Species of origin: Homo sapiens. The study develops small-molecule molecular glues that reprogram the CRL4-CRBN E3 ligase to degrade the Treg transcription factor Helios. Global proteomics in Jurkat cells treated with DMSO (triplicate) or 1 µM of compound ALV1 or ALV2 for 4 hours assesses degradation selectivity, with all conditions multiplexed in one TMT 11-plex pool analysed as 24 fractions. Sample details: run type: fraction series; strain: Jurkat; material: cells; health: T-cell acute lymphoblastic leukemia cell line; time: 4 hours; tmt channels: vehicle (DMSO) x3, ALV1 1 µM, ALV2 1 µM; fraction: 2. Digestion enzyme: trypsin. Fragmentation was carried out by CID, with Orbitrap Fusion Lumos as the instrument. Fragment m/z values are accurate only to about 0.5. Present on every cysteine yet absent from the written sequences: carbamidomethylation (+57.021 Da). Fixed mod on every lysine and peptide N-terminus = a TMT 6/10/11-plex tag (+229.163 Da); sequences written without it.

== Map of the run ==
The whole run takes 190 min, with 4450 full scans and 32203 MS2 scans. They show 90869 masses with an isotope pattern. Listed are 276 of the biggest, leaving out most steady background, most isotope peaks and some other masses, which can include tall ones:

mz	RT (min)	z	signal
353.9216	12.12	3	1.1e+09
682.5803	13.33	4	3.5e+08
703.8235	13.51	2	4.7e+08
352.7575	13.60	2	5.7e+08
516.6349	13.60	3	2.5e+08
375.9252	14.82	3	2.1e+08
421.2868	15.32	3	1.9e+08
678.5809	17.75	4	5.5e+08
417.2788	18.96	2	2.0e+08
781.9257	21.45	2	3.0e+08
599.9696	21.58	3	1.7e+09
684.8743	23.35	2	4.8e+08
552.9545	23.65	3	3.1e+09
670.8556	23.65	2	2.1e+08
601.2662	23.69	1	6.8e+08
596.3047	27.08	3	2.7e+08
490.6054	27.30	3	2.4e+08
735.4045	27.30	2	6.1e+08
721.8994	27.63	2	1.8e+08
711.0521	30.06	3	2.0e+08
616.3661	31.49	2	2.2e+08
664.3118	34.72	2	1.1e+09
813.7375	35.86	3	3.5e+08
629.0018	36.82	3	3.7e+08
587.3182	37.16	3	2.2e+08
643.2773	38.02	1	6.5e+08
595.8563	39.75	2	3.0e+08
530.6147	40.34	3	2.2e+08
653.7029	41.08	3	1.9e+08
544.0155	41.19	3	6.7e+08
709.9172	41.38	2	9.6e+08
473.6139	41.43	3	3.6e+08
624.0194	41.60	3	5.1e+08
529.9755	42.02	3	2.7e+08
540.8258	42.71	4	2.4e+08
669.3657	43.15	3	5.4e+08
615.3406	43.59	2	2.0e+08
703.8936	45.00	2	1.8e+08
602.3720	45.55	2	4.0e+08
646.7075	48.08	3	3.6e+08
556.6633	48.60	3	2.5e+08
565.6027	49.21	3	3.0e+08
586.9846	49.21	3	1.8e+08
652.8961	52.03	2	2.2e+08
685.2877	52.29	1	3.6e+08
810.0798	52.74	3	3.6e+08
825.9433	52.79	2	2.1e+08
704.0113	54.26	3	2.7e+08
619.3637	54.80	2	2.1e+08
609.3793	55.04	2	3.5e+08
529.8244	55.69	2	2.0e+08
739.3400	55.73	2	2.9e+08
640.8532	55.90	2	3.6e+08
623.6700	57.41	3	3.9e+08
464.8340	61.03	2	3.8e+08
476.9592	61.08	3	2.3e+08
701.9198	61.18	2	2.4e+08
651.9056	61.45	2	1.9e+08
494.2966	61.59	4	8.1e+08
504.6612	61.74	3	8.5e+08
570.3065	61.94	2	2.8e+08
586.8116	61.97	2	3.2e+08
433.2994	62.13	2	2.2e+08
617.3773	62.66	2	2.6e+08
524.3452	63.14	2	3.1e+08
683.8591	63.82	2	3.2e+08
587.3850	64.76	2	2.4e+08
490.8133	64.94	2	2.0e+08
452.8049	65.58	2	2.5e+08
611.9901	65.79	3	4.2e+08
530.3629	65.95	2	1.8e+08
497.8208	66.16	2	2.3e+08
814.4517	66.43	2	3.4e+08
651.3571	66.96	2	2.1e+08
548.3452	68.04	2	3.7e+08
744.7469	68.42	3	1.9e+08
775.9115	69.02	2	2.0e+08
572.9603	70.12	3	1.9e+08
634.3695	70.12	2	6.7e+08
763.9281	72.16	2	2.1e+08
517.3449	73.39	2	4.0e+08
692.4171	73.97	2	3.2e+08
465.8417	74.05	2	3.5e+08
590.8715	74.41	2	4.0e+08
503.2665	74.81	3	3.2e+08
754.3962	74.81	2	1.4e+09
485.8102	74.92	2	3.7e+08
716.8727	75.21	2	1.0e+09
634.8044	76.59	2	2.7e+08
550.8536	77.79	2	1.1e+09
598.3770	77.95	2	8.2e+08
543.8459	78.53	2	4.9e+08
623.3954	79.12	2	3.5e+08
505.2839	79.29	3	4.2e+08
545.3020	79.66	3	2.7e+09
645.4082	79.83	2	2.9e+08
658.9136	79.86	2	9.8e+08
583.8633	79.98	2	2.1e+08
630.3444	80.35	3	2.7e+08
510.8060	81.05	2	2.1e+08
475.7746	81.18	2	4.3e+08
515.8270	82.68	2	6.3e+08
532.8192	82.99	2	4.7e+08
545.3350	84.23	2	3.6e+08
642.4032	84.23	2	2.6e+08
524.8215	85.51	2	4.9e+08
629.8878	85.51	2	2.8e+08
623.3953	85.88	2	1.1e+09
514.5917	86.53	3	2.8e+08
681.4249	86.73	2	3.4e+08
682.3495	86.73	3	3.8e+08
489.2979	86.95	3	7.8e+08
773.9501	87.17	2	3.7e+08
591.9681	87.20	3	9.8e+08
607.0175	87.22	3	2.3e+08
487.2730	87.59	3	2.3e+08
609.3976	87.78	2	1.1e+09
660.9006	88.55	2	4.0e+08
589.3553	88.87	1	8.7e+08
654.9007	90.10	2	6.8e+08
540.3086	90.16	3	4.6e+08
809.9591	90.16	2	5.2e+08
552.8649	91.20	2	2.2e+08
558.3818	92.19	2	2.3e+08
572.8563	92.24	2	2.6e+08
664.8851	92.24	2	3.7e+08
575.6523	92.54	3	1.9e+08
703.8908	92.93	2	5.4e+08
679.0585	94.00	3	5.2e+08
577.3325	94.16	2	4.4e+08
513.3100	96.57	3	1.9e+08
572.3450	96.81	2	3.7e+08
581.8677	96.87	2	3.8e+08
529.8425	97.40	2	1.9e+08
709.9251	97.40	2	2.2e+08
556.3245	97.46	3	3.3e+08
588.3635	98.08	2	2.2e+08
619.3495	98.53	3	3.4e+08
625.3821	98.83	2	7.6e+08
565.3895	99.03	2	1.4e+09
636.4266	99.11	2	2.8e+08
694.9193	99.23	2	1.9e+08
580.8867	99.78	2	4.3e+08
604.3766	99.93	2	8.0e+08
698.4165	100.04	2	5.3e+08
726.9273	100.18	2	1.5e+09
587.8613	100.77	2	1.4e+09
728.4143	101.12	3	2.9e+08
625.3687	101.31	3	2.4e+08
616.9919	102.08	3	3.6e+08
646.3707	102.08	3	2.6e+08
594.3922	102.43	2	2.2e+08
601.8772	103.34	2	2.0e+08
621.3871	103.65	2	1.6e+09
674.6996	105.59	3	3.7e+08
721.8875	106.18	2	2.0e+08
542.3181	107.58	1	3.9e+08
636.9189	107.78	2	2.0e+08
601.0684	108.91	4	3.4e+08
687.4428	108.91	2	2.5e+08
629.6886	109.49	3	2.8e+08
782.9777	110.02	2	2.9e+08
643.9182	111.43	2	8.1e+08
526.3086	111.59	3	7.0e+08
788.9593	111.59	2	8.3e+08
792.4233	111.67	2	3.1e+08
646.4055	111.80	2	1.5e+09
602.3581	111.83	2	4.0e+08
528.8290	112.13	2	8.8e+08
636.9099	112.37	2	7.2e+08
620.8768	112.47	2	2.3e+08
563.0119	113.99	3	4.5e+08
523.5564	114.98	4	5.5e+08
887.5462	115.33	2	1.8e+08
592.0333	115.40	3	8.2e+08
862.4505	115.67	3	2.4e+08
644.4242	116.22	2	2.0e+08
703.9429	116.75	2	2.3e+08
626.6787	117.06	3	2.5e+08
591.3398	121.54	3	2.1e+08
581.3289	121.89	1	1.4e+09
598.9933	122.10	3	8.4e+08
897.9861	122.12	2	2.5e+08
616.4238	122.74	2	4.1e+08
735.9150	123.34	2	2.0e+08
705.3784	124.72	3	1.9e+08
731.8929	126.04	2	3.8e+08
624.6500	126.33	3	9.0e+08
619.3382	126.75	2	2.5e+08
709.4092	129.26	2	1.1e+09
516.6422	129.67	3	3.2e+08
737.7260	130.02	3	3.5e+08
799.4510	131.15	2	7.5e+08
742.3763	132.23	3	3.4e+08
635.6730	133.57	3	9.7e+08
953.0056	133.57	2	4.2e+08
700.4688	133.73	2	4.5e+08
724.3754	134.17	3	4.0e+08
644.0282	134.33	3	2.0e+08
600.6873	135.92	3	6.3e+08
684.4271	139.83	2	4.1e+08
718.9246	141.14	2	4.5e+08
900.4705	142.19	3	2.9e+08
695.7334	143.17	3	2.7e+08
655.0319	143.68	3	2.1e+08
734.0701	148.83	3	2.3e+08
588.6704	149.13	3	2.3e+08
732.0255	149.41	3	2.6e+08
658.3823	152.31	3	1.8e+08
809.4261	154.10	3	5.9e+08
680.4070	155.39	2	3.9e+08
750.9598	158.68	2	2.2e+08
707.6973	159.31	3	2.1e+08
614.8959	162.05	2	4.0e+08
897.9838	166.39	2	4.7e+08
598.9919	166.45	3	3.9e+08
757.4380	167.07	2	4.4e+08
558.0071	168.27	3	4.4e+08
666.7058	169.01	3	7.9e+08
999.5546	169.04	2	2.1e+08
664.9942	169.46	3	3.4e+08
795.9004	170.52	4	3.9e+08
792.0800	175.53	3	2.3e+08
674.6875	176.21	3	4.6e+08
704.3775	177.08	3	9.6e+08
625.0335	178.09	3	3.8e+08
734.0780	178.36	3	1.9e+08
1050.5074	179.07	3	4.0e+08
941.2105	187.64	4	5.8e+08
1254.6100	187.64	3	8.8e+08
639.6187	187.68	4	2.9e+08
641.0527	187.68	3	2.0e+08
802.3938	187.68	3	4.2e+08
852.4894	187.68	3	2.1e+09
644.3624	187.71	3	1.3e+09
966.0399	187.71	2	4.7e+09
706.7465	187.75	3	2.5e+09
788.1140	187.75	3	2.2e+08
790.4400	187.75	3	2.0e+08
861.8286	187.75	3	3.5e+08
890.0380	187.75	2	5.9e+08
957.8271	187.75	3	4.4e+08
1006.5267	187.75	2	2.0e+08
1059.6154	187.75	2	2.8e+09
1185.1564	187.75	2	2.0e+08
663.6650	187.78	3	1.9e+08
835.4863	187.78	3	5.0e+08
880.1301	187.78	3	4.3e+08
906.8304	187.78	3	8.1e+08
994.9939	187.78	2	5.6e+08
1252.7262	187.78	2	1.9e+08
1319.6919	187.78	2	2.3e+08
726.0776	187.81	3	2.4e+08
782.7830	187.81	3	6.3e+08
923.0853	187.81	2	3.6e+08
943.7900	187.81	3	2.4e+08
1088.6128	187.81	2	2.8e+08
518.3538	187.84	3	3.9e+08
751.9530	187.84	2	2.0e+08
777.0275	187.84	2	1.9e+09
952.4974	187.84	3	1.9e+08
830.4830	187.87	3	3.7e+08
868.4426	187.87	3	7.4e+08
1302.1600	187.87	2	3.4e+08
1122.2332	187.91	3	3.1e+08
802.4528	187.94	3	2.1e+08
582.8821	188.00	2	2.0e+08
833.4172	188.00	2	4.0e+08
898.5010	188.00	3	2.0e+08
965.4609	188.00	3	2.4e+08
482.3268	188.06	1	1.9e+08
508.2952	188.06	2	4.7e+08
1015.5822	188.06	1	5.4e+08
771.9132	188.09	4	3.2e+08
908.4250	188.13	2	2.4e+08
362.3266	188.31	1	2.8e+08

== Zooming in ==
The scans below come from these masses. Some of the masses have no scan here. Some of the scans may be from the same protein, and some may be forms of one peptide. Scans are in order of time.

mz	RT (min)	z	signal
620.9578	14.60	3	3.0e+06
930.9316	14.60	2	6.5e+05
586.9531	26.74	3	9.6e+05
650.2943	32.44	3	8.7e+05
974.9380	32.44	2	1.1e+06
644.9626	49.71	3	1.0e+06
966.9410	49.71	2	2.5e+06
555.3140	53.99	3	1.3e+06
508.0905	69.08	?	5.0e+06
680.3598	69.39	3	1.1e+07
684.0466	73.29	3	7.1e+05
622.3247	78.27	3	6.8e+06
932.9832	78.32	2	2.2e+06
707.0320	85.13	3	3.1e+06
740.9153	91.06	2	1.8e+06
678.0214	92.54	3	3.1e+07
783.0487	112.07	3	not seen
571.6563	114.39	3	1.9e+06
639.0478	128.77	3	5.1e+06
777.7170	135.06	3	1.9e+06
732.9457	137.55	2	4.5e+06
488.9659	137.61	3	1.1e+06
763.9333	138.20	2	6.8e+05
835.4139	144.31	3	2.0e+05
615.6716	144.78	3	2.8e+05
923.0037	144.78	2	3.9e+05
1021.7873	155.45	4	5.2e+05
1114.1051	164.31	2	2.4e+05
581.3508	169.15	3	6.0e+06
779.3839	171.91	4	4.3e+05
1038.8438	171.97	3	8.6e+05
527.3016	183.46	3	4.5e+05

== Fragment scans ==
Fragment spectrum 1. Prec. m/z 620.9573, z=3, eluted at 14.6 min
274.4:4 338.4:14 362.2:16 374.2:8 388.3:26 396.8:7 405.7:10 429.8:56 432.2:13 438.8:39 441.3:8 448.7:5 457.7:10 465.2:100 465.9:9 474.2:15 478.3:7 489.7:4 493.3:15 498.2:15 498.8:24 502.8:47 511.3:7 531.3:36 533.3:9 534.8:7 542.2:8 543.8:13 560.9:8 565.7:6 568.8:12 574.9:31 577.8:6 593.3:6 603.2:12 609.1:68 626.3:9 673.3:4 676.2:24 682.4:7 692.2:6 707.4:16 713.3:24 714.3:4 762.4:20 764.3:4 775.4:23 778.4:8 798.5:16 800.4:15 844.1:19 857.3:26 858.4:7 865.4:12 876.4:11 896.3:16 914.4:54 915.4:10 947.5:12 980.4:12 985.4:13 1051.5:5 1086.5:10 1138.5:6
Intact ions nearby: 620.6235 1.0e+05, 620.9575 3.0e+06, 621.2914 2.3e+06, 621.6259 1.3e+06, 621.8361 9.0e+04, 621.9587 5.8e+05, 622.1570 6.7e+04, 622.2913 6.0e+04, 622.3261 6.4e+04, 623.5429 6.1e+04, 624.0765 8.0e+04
Explained peaks: 498.2 -> y3; 626.3 -> y4; 713.3 -> y5; 800.4 -> y6; 857.3 -> y7; 914.4 -> y8; 457.7 -> y8^2; 985.4 -> y9; 493.3 -> y9^2; 1086.5 -> y10; 543.8 -> y10^2; 593.3 -> y11^2; 388.3 -> b2; 775.4 -> b5; 876.4 -> b6; 438.8 -> b6^2; 947.5 -> b7; 474.2 -> b7^2; 502.8 -> b8^2; 531.3 -> b9^2; 574.9 -> b10^2; 682.4 -> b12^2; 762.4 -> b13^2; 844.1 -> b14^2; 896.3 -> y8-H2O; 448.7 -> y8-H2O^2; 534.8 -> y10-H2O^2; 465.2 -> b7-H2O^2; 565.7 -> b10-H2O^2; 673.3 -> b12-H2O^2; 714.3 -> y5 M+1; 915.4 -> y8 M+1
Candidates, best first: {"SACQVTAGGSSQCYR": "confident, 99%"}

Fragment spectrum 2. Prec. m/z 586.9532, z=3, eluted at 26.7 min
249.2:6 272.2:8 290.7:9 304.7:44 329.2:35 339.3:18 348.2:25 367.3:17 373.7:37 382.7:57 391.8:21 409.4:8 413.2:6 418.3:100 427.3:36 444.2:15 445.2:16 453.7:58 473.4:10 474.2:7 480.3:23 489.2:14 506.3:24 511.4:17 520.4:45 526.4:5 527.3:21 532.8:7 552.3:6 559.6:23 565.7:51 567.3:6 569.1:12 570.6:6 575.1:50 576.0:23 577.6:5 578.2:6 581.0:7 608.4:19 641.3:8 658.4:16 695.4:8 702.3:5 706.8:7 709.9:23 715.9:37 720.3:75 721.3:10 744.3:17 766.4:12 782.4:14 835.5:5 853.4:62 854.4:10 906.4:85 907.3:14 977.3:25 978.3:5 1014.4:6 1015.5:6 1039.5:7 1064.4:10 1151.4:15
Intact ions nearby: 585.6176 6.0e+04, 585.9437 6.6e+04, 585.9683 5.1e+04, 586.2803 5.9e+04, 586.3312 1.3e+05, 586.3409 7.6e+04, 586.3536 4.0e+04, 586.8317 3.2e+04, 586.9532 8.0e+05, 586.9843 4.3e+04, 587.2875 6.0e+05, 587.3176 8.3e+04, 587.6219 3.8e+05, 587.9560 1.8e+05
Explained peaks: 272.2 -> y2; 329.2 -> y3; 444.2 -> y4; 720.3 -> y6; 906.4 -> y7; 453.7 -> y7^2; 977.3 -> y8; 489.2 -> y8^2; 1064.4 -> y9; 532.8 -> y9^2; 1151.4 -> y10; 367.3 -> b1; 480.3 -> b2; 608.4 -> b3; 304.7 -> b3^2; 695.4 -> b4; 348.2 -> b4^2; 782.4 -> b5; 391.8 -> b5^2; 853.4 -> b6; 427.3 -> b6^2; 1039.5 -> b7; 520.4 -> b7^2; 658.4 -> b9^2; 715.9 -> b10^2; 744.3 -> b11^2; 702.3 -> y6-H2O; 567.3 -> y10-H2O^2; 835.5 -> b6-H2O; 418.3 -> b6-H2O^2; 511.4 -> b7-H2O^2; 706.8 -> b10-H2O^2; 339.3 -> a1 or b4-H2O^2; 581.0 -> prec-H2O^3; 721.3 -> y6 M+1; 854.4 -> b6 M+1; 907.3 -> y7 M+1; 978.3 -> y8 M+1
Candidates, best first: {"HLQSSAWEM(ox)DGPR": "confident, 99%"}

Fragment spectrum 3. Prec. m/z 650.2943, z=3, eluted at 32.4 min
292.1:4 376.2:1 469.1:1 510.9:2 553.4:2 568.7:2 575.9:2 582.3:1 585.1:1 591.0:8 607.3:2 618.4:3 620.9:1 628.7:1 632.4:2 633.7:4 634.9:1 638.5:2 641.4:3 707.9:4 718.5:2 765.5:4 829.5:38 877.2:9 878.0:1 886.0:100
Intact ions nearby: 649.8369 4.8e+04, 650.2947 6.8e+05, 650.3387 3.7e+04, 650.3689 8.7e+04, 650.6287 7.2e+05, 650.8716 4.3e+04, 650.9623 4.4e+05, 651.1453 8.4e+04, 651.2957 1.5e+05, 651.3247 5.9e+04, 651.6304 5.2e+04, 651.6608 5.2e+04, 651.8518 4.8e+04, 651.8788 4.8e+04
Explained peaks: 292.1 -> y2; 568.7 -> b6^2; 707.9 -> b8^2; 765.5 -> b9^2; 829.5 -> b10^2; 886.0 -> b11^2; 641.4 -> b7-H2O^2; 877.2 -> b11-H2O^2
Candidates, best first: {"GM(ox)KDDDYDDQLC": "confident, 99%"}

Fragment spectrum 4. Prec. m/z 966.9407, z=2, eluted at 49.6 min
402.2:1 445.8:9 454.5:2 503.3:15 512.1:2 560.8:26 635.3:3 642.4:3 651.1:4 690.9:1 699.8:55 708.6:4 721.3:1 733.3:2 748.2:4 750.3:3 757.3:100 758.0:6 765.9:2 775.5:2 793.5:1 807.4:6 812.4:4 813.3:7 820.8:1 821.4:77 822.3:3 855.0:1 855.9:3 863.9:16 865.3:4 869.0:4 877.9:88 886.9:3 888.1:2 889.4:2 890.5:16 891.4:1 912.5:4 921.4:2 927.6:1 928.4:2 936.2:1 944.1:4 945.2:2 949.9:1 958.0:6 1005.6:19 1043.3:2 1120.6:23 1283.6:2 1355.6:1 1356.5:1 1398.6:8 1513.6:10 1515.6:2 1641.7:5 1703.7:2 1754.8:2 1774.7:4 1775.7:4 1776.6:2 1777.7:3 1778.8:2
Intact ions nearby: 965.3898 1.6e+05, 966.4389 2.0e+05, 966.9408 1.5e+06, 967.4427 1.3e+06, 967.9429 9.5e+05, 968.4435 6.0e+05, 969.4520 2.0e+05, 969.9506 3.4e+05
Compared with scan 3, the neutral mass is about 15.99 Da lighter. Moved by the same mass, divided by the ion's charge: that scan's b6^2 to 560.8, b8^2 to 699.8, b10^2 to 821.4, b11^2 to 877.9.
Explained peaks: 813.3 -> y6; 928.4 -> y7; 775.5 -> b3; 890.5 -> b4; 1005.6 -> b5; 1120.6 -> b6; 560.8 -> b6^2; 1283.6 -> b7; 642.4 -> b7^2; 1398.6 -> b8; 699.8 -> b8^2; 1513.6 -> b9; 1641.7 -> b10; 821.4 -> b10^2; 1754.8 -> b11; 877.9 -> b11^2; 402.2 -> y3-H2O; 757.3 -> b9^2 or b3-H2O; 958.0 -> prec-H2O^2; 891.4 -> b4 M+1
Candidates, best first: {"GMKDDDYDDQLC": "confident, 99%"}

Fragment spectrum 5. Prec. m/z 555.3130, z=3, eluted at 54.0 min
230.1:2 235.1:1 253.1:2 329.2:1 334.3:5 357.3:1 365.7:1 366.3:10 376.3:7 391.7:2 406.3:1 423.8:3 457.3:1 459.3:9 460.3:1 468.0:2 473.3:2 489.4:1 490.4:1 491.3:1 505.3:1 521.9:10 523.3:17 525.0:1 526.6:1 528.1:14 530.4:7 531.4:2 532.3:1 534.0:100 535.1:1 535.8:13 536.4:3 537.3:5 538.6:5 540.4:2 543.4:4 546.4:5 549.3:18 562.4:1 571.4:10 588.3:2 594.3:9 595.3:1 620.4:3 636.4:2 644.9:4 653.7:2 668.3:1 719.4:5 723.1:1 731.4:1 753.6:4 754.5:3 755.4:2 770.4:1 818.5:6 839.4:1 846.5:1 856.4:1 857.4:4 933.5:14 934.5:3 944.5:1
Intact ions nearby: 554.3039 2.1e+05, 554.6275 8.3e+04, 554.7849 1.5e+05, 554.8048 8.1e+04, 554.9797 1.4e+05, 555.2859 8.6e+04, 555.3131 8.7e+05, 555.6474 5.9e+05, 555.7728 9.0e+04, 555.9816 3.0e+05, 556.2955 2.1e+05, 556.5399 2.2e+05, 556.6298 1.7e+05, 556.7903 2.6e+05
Explained peaks: 376.3 -> y1; 523.3 -> y2; 594.3 -> y3; 366.3 -> y4^2; 423.8 -> y5^2; 473.3 -> y6^2; 620.4 -> b3; 719.4 -> b4; 818.5 -> b5; 933.5 -> b6; 535.8 -> b7^2; 571.4 -> b8^2; 644.9 -> b9^2; 549.3 -> prec-H2O^3; 595.3 -> y3 M+1; 934.5 -> b6 M+1
Candidates, best first: {"VQYVVDHAM(ox)K": "confident, 99%"}

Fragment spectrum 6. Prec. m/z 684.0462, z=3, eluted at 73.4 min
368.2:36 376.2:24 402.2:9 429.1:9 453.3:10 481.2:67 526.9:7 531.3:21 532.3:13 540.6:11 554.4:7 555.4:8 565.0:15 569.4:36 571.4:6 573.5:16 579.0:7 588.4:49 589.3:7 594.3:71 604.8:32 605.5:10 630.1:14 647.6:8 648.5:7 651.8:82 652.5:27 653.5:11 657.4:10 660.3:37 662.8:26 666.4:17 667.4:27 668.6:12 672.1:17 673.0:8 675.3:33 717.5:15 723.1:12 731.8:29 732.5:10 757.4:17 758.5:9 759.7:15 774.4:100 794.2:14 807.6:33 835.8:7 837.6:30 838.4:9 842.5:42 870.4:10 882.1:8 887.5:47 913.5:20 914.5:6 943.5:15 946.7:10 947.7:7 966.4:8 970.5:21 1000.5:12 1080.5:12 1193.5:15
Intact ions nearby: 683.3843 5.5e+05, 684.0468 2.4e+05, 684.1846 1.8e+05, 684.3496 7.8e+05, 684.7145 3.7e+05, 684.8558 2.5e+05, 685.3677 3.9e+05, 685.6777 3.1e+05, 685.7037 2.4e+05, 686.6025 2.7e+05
Explained peaks: 376.2 -> y1; 588.4 -> y3; 717.5 -> y4; 913.5 -> y6; 970.5 -> y7; 554.4 -> y8^2; 604.8 -> y9^2; 842.5 -> b6; 943.5 -> b7; 1080.5 -> b8; 569.4 -> b9^2; 667.4 -> b11^2; 731.8 -> b12^2; 571.4 -> y3-NH3; 723.1 -> b12-H2O^2; 589.3 -> y3 M+1; 914.5 -> y6 M+1
Candidates, best first: {"LGEVVN(deam)THGPVEPDK": "confident, 98%"}

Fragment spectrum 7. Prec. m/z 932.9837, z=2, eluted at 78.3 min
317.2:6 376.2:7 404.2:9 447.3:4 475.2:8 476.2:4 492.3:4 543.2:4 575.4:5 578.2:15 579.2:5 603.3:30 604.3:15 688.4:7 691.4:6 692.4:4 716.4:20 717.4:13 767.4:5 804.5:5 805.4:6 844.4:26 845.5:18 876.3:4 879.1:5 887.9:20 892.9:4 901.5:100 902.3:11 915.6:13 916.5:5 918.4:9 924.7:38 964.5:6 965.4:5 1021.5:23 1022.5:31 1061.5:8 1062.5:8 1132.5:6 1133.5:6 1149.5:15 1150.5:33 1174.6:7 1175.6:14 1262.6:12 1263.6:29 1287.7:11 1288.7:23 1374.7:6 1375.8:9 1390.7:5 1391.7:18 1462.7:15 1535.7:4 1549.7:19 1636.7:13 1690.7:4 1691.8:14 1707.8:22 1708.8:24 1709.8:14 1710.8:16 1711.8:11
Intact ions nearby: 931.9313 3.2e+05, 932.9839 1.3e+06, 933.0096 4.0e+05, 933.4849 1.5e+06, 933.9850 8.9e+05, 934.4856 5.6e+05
Explained peaks: 578.2 -> y5; 691.4 -> y6; 804.5 -> y7; 964.5 -> y8; 1021.5 -> y9; 1149.5 -> y10; 1262.6 -> y11; 1390.7 -> y12; 317.2 -> b1; 404.2 -> b2; 475.2 -> b3; 603.3 -> b4; 716.4 -> b5; 844.4 -> b6; 901.5 -> b7; 1061.5 -> b8; 1174.6 -> b9; 1287.7 -> b10; 1374.7 -> b11; 1690.7 -> b14; 1132.5 -> y10-NH3; 376.2 -> a2; 447.3 -> a3; 688.4 -> a5; 579.2 -> y5 M+1; 604.3 -> b4 M+1; 845.5 -> b6 M+1; 902.3 -> b7 M+1
Candidates, best first: {"SSAQLQGCLLSCGVR": "confident, 99%"}

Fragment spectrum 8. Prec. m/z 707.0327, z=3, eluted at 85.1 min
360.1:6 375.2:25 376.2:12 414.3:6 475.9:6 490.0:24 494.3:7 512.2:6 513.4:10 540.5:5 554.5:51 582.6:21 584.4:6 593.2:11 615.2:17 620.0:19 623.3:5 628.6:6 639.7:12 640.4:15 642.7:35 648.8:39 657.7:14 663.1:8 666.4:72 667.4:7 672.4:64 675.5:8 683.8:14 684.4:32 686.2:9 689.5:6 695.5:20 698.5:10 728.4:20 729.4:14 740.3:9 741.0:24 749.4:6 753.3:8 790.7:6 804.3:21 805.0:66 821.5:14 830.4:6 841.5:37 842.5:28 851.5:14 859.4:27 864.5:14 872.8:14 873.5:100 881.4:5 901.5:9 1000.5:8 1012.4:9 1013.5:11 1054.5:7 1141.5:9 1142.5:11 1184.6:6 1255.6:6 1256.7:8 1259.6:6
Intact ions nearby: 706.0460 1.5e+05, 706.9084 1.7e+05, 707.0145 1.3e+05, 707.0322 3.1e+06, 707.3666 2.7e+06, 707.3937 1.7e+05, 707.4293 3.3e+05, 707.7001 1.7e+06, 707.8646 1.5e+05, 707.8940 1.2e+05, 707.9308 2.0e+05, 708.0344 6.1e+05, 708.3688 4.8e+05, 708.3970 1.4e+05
Explained peaks: 375.2 -> y4; 512.2 -> y5; 640.4 -> y6; 753.3 -> y7; 881.4 -> y8; 1012.4 -> y9; 1141.5 -> y10; 639.7 -> y11^2; 859.4 -> y15^2; 728.4 -> b5; 841.5 -> b6; 490.0 -> b7^2; 554.5 -> b8^2; 620.0 -> b9^2; 683.8 -> b10^2; 740.3 -> b11^2; 804.3 -> b12^2; 872.8 -> b13^2; 582.6 -> b13^3; 648.8 -> b15^3; 672.4 -> b16^3; 494.3 -> y5-H2O; 623.3 -> y6-NH3
Candidates, best first: {"DGNVLLHEMQIQHPTAS": "confident, 99%"}

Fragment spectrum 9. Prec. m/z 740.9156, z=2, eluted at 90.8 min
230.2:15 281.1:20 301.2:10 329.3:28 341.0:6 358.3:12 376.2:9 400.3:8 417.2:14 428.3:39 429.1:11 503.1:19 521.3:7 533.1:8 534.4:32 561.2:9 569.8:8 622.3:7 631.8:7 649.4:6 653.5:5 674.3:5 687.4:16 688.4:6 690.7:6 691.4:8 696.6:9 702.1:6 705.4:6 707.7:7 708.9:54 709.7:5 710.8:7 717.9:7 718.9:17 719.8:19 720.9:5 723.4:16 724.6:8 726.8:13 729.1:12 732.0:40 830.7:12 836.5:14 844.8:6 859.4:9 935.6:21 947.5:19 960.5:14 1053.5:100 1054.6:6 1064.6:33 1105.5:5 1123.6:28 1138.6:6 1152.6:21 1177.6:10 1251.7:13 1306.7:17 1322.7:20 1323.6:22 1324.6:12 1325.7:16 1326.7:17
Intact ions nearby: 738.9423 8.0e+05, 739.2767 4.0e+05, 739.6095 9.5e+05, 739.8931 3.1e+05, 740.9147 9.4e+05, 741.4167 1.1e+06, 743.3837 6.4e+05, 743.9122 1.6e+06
Explained peaks: 417.2 -> y3; 859.4 -> y7; 960.5 -> y8; 1123.6 -> y9; 358.3 -> b1; 521.3 -> b2; 622.3 -> b3; 723.4 -> b4; 836.5 -> b5; 935.6 -> b6; 1064.6 -> b7; 1177.6 -> b8; 1306.7 -> b9; 400.3 -> y3-NH3; 1105.5 -> y9-H2O; 705.4 -> b4-H2O; 732.0 -> prec-H2O^2
Candidates, best first: {"QYTTLVELER": "confident, 99%"}

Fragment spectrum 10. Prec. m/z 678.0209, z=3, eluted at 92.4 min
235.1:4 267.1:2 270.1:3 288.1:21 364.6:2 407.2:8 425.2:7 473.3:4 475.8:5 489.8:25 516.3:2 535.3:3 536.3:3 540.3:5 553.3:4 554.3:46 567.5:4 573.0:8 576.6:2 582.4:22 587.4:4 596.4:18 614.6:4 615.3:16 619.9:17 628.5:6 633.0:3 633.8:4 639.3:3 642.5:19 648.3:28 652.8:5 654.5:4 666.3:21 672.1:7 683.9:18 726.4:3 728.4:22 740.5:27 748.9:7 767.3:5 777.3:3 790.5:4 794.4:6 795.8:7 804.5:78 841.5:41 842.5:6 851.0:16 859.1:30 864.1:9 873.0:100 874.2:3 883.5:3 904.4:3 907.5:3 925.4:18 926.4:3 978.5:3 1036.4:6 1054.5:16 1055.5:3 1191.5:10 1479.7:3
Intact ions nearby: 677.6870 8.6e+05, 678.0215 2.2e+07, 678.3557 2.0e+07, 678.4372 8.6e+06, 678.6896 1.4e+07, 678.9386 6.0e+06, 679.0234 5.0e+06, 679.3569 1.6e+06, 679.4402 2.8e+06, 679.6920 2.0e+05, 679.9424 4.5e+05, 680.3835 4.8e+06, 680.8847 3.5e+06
Compared with scan 8, the neutral mass is about 87.04 Da lighter. The peaks in common include scan 8's b7^2, b8^2, b9^2, b10^2, b11^2, b12^2, b13^2 and b13^3. Shifted by that mass: that scan's y4 to 288.1 (y3 here), y5 to 425.2 (y4 here), y6 to 553.3 (y5 here), y7 to 666.3 (y6 here), y8 to 794.4 (y7 here).
Explained peaks: 288.1 -> y3; 425.2 -> y4; 553.3 -> y5; 666.3 -> y6; 794.4 -> y7; 925.4 -> y8; 1054.5 -> y9; 1191.5 -> y10; 596.4 -> y10^2; 652.8 -> y11^2; 516.3 -> b3; 615.3 -> b4; 728.4 -> b5; 841.5 -> b6; 978.5 -> b7; 489.8 -> b7^2; 554.3 -> b8^2; 619.9 -> b9^2; 683.9 -> b10^2; 1479.7 -> b11; 740.5 -> b11^2; 804.5 -> b12^2; 873.0 -> b13^2; 582.4 -> b13^3; 270.1 -> y3-H2O; 407.2 -> y4-H2O; 535.3 -> y5-H2O; 777.3 -> y7-NH3; 1036.4 -> y9-H2O; 864.1 -> b13-H2O^2; 648.3 -> y6-H2O or b15^3; 842.5 -> b6 M+1; 926.4 -> y8 M+1; 1055.5 -> y9 M+1
Candidates, best first: {"DGNVLLHEMQIQHPTA": "confident, 99%"}

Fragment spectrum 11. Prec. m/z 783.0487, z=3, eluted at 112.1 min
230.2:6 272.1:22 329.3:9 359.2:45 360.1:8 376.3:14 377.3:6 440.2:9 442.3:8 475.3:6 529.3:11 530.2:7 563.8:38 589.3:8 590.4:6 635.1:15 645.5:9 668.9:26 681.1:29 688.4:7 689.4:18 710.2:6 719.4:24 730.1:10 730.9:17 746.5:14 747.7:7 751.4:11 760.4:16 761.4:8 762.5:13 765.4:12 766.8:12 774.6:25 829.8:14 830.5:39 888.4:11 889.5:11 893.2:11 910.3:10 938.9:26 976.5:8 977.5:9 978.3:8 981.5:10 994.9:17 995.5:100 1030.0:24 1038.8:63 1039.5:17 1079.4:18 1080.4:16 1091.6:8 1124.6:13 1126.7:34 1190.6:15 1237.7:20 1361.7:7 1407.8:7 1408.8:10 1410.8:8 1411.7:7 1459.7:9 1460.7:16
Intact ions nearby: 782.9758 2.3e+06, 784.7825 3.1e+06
Explained peaks: 272.1 -> y2; 359.2 -> y3; 529.3 -> y5; 689.4 -> y6; 760.4 -> y7; 888.4 -> y8; 635.1 -> y12^2; 1079.4 -> b7; 645.5 -> b9^2; 681.1 -> b10^2; 1459.7 -> b11; 829.8 -> b13^2; 910.3 -> b14^2; 938.9 -> b15^2; 994.9 -> b16^2; 1038.8 -> b17^2; 360.1 -> y3 M+1; 761.4 -> y7 M+1
Candidates, best first: {"M(ox)MPDEETPLAVQACGLSPR": "likely, 70%", "MM(ox)PDEETPLAVQACGLSPR": "unlikely, 20%"}

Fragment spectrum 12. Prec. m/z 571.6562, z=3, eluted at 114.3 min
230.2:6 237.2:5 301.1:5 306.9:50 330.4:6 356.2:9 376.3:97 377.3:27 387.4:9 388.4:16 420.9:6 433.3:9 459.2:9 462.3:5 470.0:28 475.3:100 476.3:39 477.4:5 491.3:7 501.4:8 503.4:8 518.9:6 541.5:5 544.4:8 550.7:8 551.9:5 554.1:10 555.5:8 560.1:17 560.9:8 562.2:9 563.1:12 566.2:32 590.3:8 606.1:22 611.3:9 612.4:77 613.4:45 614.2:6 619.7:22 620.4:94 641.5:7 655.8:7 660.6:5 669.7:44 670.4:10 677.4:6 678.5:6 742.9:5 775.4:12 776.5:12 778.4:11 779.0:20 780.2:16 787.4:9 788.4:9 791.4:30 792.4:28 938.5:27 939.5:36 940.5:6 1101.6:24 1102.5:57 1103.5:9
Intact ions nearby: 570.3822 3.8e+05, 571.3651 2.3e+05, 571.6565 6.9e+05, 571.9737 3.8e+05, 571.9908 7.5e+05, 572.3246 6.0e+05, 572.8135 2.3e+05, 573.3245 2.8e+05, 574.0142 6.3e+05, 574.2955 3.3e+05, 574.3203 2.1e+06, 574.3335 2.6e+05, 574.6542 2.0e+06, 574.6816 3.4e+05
Explained peaks: 376.3 -> y1; 475.3 -> y2; 612.4 -> y3; 306.9 -> y3^2; 775.4 -> y4; 388.4 -> y4^2; 518.9 -> y6^2; 562.2 -> y7^2; 491.3 -> b2; 590.3 -> b3; 677.4 -> b4; 791.4 -> b5; 938.5 -> b6; 470.0 -> b6^2; 1101.6 -> b7; 619.7 -> b8^2; 669.7 -> b9^2; 387.4 -> b5-H2O^2; 476.3 -> y2 M+1
Candidates, best first: {"FNVSNFYHVK": "confident, 99%"}

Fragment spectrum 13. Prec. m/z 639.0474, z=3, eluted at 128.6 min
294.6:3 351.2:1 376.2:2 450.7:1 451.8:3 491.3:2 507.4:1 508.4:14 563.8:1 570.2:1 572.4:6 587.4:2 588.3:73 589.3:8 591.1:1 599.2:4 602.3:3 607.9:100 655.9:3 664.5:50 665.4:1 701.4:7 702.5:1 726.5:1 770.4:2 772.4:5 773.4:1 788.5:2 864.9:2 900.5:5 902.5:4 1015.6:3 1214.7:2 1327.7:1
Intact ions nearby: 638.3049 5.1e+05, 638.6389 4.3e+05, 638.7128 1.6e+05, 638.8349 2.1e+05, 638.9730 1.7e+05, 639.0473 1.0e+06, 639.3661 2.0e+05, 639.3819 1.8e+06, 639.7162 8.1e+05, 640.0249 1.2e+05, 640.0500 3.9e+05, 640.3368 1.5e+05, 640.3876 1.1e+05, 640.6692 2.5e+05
Explained peaks: 376.2 -> y1; 491.3 -> y2; 588.3 -> y3; 294.6 -> y3^2; 701.4 -> y4; 772.4 -> y5; 900.5 -> y6; 602.3 -> b4; 788.5 -> b6; 902.5 -> b7; 451.8 -> b7^2; 1015.6 -> b8; 508.4 -> b8^2; 572.4 -> b9^2; 1214.7 -> b10; 607.9 -> b10^2; 1327.7 -> b11; 664.5 -> b11^2; 589.3 -> y3 M+1; 702.5 -> y4 M+1; 773.4 -> y5 M+1
Candidates, best first: {"STLASVNIQALPDK": "confident, 99%"}

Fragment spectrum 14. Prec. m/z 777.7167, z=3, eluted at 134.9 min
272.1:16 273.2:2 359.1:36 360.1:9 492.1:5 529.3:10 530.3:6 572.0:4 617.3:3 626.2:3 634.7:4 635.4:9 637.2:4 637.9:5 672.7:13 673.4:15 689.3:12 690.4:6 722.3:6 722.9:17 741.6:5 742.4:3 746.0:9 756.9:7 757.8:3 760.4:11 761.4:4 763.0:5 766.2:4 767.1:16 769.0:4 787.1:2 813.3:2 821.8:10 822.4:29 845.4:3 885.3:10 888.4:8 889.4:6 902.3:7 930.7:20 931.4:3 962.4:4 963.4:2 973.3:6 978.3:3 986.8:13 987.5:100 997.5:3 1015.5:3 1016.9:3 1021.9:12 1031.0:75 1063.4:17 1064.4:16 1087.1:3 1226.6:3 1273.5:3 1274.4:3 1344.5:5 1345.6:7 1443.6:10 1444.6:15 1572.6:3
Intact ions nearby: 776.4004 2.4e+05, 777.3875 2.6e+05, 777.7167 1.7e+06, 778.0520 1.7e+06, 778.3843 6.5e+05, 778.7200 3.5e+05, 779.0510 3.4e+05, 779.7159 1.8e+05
Explained peaks: 272.1 -> y2; 359.1 -> y3; 529.3 -> y5; 689.3 -> y6; 760.4 -> y7; 888.4 -> y8; 987.5 -> y9; 492.1 -> b2; 962.4 -> b6; 1063.4 -> b7; 1273.5 -> b9; 637.2 -> b9^2; 1344.5 -> b10; 672.7 -> b10^2; 1443.6 -> b11; 722.3 -> b11^2; 821.8 -> b13^2; 930.7 -> b15^2; 986.8 -> b16^2; 360.1 -> y3 M+1; 690.4 -> y6 M+1; 761.4 -> y7 M+1; 889.4 -> y8 M+1; 963.4 -> b6 M+1
Candidates, best first: {"MMPDEETPLAVQACGLSPR": "confident, 99%"}

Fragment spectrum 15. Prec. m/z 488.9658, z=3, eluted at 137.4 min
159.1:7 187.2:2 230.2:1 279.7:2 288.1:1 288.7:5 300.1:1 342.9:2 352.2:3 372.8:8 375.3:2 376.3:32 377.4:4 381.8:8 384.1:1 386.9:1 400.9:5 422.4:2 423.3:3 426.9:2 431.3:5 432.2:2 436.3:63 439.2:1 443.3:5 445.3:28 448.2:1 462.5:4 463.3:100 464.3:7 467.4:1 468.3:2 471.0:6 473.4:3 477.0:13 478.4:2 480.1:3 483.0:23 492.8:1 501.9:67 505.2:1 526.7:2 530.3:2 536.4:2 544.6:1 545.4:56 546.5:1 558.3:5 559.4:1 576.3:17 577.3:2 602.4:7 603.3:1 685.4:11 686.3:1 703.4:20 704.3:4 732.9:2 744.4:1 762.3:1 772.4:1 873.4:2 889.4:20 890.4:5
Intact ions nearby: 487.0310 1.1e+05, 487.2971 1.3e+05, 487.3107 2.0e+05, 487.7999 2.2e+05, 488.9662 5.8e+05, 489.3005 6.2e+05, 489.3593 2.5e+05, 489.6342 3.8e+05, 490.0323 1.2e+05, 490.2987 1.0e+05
Explained peaks: 376.3 -> y1; 463.3 -> y2; 576.3 -> y3; 288.7 -> y3^2; 381.8 -> y4^2; 602.4 -> b4; 703.4 -> b5; 352.2 -> b5^2; 889.4 -> b6; 501.9 -> b7^2; 545.4 -> b8^2; 558.3 -> y3-H2O; 372.8 -> y4-H2O^2; 423.3 -> y5-H2O^2; 685.4 -> b5-H2O; 436.3 -> b6-H2O^2; 445.3 -> b6^2 or y2-H2O; 483.0 -> prec-H2O^3; 159.1 -> imm. W; 377.4 -> y1 M+1; 464.3 -> y2 M+1; 559.4 -> y3-H2O M+1; 577.3 -> y3 M+1; 603.3 -> b4 M+1; 686.3 -> b5-H2O M+1; 704.3 -> b5 M+1; 890.4 -> b6 M+1
Candidates, best first: {"STALTWLSK": "confident, 99%"}

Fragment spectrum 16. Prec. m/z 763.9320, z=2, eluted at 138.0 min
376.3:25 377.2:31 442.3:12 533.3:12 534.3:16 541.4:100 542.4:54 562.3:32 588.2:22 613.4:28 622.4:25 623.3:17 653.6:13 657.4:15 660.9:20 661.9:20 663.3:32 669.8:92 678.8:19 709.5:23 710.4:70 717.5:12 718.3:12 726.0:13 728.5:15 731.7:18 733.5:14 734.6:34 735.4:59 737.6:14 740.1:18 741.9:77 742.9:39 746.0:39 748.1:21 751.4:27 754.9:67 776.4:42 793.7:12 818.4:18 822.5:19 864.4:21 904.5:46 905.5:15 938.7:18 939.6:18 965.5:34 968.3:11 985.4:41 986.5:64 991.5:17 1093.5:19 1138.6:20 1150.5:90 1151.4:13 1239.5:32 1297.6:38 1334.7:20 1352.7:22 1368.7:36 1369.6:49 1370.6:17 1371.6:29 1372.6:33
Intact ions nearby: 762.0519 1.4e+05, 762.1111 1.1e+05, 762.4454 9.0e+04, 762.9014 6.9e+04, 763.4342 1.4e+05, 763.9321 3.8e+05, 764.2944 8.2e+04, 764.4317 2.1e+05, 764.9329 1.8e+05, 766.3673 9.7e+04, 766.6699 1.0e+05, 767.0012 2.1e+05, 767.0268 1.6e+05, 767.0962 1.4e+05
Explained peaks: 623.3 -> y5; 751.4 -> y6; 376.3 -> y6^2; 864.4 -> y7; 965.5 -> y8; 1093.5 -> y9; 1150.5 -> y10; 377.2 -> b1; 562.3 -> b3; 663.3 -> b4; 776.4 -> b5; 904.5 -> b6; 991.5 -> b7; 1138.6 -> b8; 1239.5 -> b9; 1352.7 -> b10; 1334.7 -> b10-H2O; 534.3 -> a3; 754.9 -> prec-H2O^2; 905.5 -> b6 M+1; 1151.4 -> y10 M+1
Candidates, best first: {"FGQTIQSFTLR": "confident, 99%"}

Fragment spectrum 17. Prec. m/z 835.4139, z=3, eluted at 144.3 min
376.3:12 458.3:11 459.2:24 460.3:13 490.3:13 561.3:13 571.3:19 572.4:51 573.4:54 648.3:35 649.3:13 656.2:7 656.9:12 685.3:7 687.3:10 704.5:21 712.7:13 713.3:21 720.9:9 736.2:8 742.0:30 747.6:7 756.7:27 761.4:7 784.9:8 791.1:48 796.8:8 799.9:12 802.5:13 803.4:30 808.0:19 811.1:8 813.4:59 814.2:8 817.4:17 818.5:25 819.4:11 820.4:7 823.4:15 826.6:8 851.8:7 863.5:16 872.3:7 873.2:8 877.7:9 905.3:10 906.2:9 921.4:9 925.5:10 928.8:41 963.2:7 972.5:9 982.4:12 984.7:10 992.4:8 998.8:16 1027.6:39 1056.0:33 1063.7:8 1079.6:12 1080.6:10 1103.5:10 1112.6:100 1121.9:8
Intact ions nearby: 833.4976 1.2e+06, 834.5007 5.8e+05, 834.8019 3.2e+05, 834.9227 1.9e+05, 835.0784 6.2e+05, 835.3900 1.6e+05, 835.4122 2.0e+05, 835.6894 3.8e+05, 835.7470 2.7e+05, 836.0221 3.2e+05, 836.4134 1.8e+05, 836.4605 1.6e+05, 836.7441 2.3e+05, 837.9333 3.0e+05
Explained peaks: 490.3 -> y4; 561.3 -> y5; 648.3 -> y6; 761.4 -> y7; 818.5 -> y8; 905.3 -> y9; 992.4 -> y10; 1079.6 -> y11; 687.3 -> b4; 921.4 -> b6; 756.7 -> b11^2; 799.9 -> b12^2; 928.8 -> b15^2; 791.1 -> b12-H2O^2; 1056.0 -> b18-H2O^2; 1112.6 -> b19-H2O^2; 649.3 -> y6 M+1; 819.4 -> y8 M+1; 1080.6 -> y11 M+1
Candidates, best first: {"QDLTSFNM(ox)ELSSSGISADLSR with an M+1 precursor": "probable, 90%"}

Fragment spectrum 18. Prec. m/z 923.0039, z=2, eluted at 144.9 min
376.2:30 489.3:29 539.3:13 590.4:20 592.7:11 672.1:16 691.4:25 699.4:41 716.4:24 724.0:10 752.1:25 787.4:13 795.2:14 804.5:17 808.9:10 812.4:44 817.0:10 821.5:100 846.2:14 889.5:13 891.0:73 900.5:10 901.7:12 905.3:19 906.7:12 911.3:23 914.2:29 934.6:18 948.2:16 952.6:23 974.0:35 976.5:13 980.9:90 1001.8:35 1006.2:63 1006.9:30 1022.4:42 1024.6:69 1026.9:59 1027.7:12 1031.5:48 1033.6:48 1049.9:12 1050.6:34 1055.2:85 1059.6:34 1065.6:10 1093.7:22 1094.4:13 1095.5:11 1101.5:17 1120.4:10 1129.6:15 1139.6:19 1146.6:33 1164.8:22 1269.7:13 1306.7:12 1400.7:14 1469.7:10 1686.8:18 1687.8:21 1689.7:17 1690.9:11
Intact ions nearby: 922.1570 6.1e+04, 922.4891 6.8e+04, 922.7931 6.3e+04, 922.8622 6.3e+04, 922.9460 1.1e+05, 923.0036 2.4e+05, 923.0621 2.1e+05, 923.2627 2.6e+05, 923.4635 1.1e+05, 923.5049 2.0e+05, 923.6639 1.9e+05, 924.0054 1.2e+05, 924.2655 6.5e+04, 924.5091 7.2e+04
Explained peaks: 376.2 -> y1; 539.3 -> y2; 699.4 -> y3; 812.4 -> y4; 1024.6 -> y6; 1139.6 -> y7; 1400.7 -> y9; 821.5 -> b5; 934.6 -> b6; 1033.6 -> b7; 1146.6 -> b8; 1306.7 -> b9; 1469.7 -> b10; 1129.6 -> b8-NH3; 914.2 -> prec-H2O^2
Candidates, best first: {"SQNFDLVICYK": "confident, 99%"}

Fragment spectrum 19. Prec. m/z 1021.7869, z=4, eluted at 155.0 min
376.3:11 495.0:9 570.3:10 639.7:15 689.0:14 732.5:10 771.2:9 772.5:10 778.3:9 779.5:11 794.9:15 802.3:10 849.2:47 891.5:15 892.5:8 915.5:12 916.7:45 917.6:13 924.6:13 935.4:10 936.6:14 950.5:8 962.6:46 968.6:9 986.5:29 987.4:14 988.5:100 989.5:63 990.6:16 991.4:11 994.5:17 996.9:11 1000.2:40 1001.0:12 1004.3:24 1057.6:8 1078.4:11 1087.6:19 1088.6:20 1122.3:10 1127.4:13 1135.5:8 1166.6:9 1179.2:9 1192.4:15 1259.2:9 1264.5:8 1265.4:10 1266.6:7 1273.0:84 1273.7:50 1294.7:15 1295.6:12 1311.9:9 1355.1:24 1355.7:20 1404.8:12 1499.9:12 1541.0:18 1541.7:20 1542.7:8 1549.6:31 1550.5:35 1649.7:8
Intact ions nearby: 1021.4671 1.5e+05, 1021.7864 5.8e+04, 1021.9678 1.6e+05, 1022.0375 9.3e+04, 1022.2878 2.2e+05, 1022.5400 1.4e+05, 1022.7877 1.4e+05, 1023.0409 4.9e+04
Explained peaks: 570.3 -> y6; 891.5 -> y9; 988.5 -> y10; 495.0 -> y10^2; 1087.6 -> y11; 1078.4 -> y20^2; 1127.4 -> y21^2; 1355.1 -> y25^2; 936.6 -> y26^3; 1549.6 -> y29^2; 802.3 -> b6; 915.5 -> b7; 986.5 -> b8; 689.0 -> b12^2; 732.5 -> b13^2; 916.7 -> b16^2; 1273.0 -> b22^2; 849.2 -> b22^3; 962.6 -> b25^3; 1000.2 -> b26^3; 1264.5 -> b22-NH3^2; 892.5 -> y9 M+1; 987.4 -> b8 M+1; 989.5 -> y10 M+1
Candidates, best first: {"DSQNGAIAPGHVSVIRPPQNLYPENIVPSFSPGPSGR": "probable, 90%"}

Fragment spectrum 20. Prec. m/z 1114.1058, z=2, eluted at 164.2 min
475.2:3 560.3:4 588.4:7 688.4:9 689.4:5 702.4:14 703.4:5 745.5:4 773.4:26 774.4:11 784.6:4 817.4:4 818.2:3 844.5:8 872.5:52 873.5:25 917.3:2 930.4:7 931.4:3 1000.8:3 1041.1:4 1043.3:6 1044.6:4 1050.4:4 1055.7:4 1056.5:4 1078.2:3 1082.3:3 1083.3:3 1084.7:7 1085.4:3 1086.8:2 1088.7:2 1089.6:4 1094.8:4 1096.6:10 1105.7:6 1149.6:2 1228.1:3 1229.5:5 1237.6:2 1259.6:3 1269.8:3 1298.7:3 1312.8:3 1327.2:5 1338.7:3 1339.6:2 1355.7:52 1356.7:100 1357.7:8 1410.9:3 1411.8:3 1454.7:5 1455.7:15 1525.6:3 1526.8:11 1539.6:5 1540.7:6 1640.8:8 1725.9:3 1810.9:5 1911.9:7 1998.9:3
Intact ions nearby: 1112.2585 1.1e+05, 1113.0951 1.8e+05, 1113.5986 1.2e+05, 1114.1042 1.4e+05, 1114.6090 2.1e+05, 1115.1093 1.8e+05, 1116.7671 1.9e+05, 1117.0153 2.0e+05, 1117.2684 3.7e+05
Explained peaks: 688.4 -> y6; 817.4 -> y7; 930.4 -> y8; 1355.7 -> y12; 1454.7 -> y13; 475.2 -> b3; 588.4 -> b4; 702.4 -> b5; 773.4 -> b6; 872.5 -> b7; 1410.9 -> b12; 1338.7 -> y12-NH3; 560.3 -> a4; 745.5 -> a6; 844.5 -> a7; 1269.8 -> a11; 689.4 -> y6 M+1; 703.4 -> b5 M+1; 774.4 -> b6 M+1; 873.5 -> b7 M+1; 931.4 -> y8 M+1; 1339.6 -> y12-NH3 M+1; 1411.8 -> b12 M+1
Candidates, best first: {"STGLNAVPSQILEGQWAAR": "confident, 99%"}

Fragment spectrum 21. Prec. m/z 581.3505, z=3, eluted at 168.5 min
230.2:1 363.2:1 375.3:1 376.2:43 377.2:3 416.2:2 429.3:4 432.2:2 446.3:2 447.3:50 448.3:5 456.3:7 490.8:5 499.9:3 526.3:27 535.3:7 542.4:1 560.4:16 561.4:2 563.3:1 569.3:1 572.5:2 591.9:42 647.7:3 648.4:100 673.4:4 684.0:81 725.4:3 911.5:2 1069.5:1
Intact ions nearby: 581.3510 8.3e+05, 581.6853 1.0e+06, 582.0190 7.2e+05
Explained peaks: 376.2 -> y1; 447.3 -> y2; 560.4 -> y3; 673.4 -> y4; 526.3 -> b4; 725.4 -> b6; 911.5 -> b7; 456.3 -> b7^2; 499.9 -> b8^2; 1069.5 -> b9; 535.3 -> b9^2; 591.9 -> b10^2; 648.4 -> b11^2; 684.0 -> b12^2; 490.8 -> b8-H2O^2; 377.2 -> y1 M+1; 448.3 -> y2 M+1; 561.4 -> y3 M+1
Candidates, best first: {"AAGPQAWSALLAK": "confident, 99%"}

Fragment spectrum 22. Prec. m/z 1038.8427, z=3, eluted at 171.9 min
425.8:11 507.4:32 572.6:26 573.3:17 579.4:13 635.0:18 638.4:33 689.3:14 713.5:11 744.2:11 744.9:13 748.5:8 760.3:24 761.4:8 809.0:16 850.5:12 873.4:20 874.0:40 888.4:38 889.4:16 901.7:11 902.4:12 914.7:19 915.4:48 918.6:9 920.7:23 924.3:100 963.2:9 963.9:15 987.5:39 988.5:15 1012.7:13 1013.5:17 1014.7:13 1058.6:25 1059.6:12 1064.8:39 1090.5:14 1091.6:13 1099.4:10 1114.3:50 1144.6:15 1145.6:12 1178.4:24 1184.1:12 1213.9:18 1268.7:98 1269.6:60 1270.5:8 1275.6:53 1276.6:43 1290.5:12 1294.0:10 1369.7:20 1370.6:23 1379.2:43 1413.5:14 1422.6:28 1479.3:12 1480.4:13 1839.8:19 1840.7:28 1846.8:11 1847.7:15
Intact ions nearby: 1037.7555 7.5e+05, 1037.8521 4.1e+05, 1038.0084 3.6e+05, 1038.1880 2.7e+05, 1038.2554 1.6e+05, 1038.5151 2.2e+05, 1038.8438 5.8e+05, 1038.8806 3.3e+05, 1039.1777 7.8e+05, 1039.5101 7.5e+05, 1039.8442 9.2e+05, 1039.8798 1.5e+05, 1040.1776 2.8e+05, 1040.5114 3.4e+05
Compared with scan 14, this peptide measures about 783.38 Da heavier. Recurring here: scan 14's y6, y7, y8 and y9. Shifted by that mass, divided by the ion's charge: that scan's b2 to 1275.6 (b8 here), b7 to 1846.8 (b13 here), b10^2 to 1064.8 (b16^2 here), b11^2 to 1114.3 (b17^2 here), b13^2 to 1213.9 (b19^2 here).
Explained peaks: 689.3 -> y6; 760.3 -> y7; 888.4 -> y8; 987.5 -> y9; 1058.6 -> y10; 1268.7 -> y12; 635.0 -> y12^2; 1369.7 -> y13; 1839.8 -> y17; 920.7 -> y17^2; 713.5 -> b4; 850.5 -> b5; 425.8 -> b5^2; 1013.5 -> b6; 507.4 -> b6^2; 1144.6 -> b7; 573.3 -> b7^2; 1275.6 -> b8; 638.4 -> b8^2; 744.2 -> b10^2; 809.0 -> b11^2; 873.4 -> b12^2; 1846.8 -> b13; 924.3 -> b13^2; 1064.8 -> b16^2; 1114.3 -> b17^2; 1178.4 -> b18^2; 1213.9 -> b19^2; 1294.0 -> b20^2; 1422.6 -> b23^2; 761.4 -> y7 M+1; 889.4 -> y8 M+1; 988.5 -> y9 M+1; 1059.6 -> y10 M+1; 1145.6 -> b7 M+1; 1269.6 -> y12 M+1; 1276.6 -> b8 M+1; 1847.7 -> b13 M+1
Candidates, best first: {"PLLCHYMMPDEETPLAVQACGLSPR": "confident, 99%"}

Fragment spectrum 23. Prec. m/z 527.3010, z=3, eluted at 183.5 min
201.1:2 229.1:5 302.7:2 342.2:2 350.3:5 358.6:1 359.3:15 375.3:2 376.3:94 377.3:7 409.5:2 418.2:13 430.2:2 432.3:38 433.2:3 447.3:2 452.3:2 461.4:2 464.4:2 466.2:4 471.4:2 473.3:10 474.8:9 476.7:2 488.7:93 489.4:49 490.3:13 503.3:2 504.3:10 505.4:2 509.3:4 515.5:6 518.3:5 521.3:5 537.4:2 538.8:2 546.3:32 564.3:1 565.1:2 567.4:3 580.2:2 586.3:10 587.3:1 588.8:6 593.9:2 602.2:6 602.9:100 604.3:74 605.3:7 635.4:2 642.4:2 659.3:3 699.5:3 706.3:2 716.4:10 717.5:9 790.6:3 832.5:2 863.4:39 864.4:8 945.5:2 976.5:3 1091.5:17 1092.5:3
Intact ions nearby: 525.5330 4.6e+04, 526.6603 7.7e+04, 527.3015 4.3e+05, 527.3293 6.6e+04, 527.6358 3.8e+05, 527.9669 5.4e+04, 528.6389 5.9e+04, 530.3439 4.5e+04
Explained peaks: 376.3 -> y1; 489.4 -> y2; 604.3 -> y3; 717.5 -> y4; 461.4 -> y6^2; 602.2 -> b3; 659.3 -> b4; 716.4 -> b5; 863.4 -> b6; 432.3 -> b6^2; 976.5 -> b7; 488.7 -> b7^2; 1091.5 -> b8; 546.3 -> b8^2; 602.9 -> b9^2; 586.3 -> y3-H2O; 699.5 -> y4-H2O; 521.3 -> prec-H2O^3; 377.3 -> y1 M+1; 490.3 -> y2 M+1; 587.3 -> y3-H2O M+1; 605.3 -> y3 M+1; 864.4 -> b6 M+1; 1092.5 -> b8 M+1
Candidates, best first: {"DWAGGFLDLK": "confident, 99%"}

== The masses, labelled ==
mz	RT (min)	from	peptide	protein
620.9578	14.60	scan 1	SACQVTAGGSSQCYR	TTF2
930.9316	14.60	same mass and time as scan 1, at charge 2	SACQVTAGGSSQCYR	TTF2
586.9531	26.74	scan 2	HLQSSAWEM(ox)DGPR	CDCA4
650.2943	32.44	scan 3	GM(ox)KDDDYDDQLC	ARRB2
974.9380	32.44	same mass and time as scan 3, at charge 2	GM(ox)KDDDYDDQLC	ARRB2
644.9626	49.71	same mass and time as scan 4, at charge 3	GMKDDDYDDQLC	ARRB2
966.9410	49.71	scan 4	GMKDDDYDDQLC	ARRB2
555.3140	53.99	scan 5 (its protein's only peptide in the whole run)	VQYVVDHAM(ox)K	ANAPC1 (rests on one peptide)
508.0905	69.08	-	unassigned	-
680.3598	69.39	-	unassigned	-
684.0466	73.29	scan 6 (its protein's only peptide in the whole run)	LGEVVN(deam)THGPVEPDK	NMT1 (rests on one peptide)
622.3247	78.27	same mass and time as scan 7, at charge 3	SSAQLQGCLLSCGVR	DGKZ
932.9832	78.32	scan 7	SSAQLQGCLLSCGVR	DGKZ
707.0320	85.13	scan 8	DGNVLLHEMQIQHPTAS	CCT6A
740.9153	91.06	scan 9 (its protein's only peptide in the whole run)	QYTTLVELER	CEP290 (rests on one peptide)
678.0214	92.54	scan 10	DGNVLLHEMQIQHPTA	CCT6A
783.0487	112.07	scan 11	M(ox)MPDEETPLAVQACGLSPR (site uncertain)	PEX3
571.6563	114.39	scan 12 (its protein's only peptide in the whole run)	FNVSNFYHVK	PPIL2 (rests on one peptide)
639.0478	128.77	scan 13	STLASVNIQALPDK	TTF2
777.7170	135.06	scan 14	MMPDEETPLAVQACGLSPR	PEX3
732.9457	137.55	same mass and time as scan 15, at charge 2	STALTWLSK	TTF2
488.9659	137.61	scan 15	STALTWLSK	TTF2
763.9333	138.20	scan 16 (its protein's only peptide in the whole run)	FGQTIQSFTLR	NET1 (rests on one peptide)
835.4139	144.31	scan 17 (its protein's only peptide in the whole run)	QDLTSFNM(ox)ELSSSGISADLSR with an M+1 precursor	ITGAL (rests on one peptide)
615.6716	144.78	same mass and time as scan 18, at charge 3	SQNFDLVICYK	MSH6
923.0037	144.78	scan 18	SQNFDLVICYK	MSH6
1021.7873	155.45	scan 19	DSQNGAIAPGHVSVIRPPQNLYPENIVPSFSPGPSGR	TRAFD1
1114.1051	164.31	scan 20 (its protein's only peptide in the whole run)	STGLNAVPSQILEGQWAAR	ITGAV (rests on one peptide)
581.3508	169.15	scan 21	AAGPQAWSALLAK	DGKZ
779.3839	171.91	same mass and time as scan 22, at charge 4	PLLCHYMMPDEETPLAVQACGLSPR	PEX3
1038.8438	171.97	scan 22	PLLCHYMMPDEETPLAVQACGLSPR	PEX3
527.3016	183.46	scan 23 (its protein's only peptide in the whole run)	DWAGGFLDLK	ITGAL (rests on one peptide)

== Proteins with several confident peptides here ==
- Scans 1, 13 and 15: 3 peptides of Transcription termination factor 2 (TTF2, Q9UNY4). These scans cover residues 426-439, 510-524 and 625-633 of its 1162 residues.
- Scans 7 and 21: 2 peptides of Isoform 2 of Diacylglycerol kinase zeta (DGKZ, Q13574-1). These scans cover residues 52-66 and 232-244 of its 1117 residues.
- Scans 8 and 10: 2 peptides of T-complex protein 1 subunit zeta (CCT6A, P40227). These scans cover residues 59-75 of its 531 residues.
- Scans 11, 14 and 22: 2 peptides of Peroxisomal biogenesis factor 3 (PEX3, P56589). These scans cover residues 232-256 of its 373 residues.
- Scans 17 and 23: 2 peptides of Integrin alpha-L (ITGAL, P20701). These scans cover residues 340-360 and 372-381 of its 1170 residues.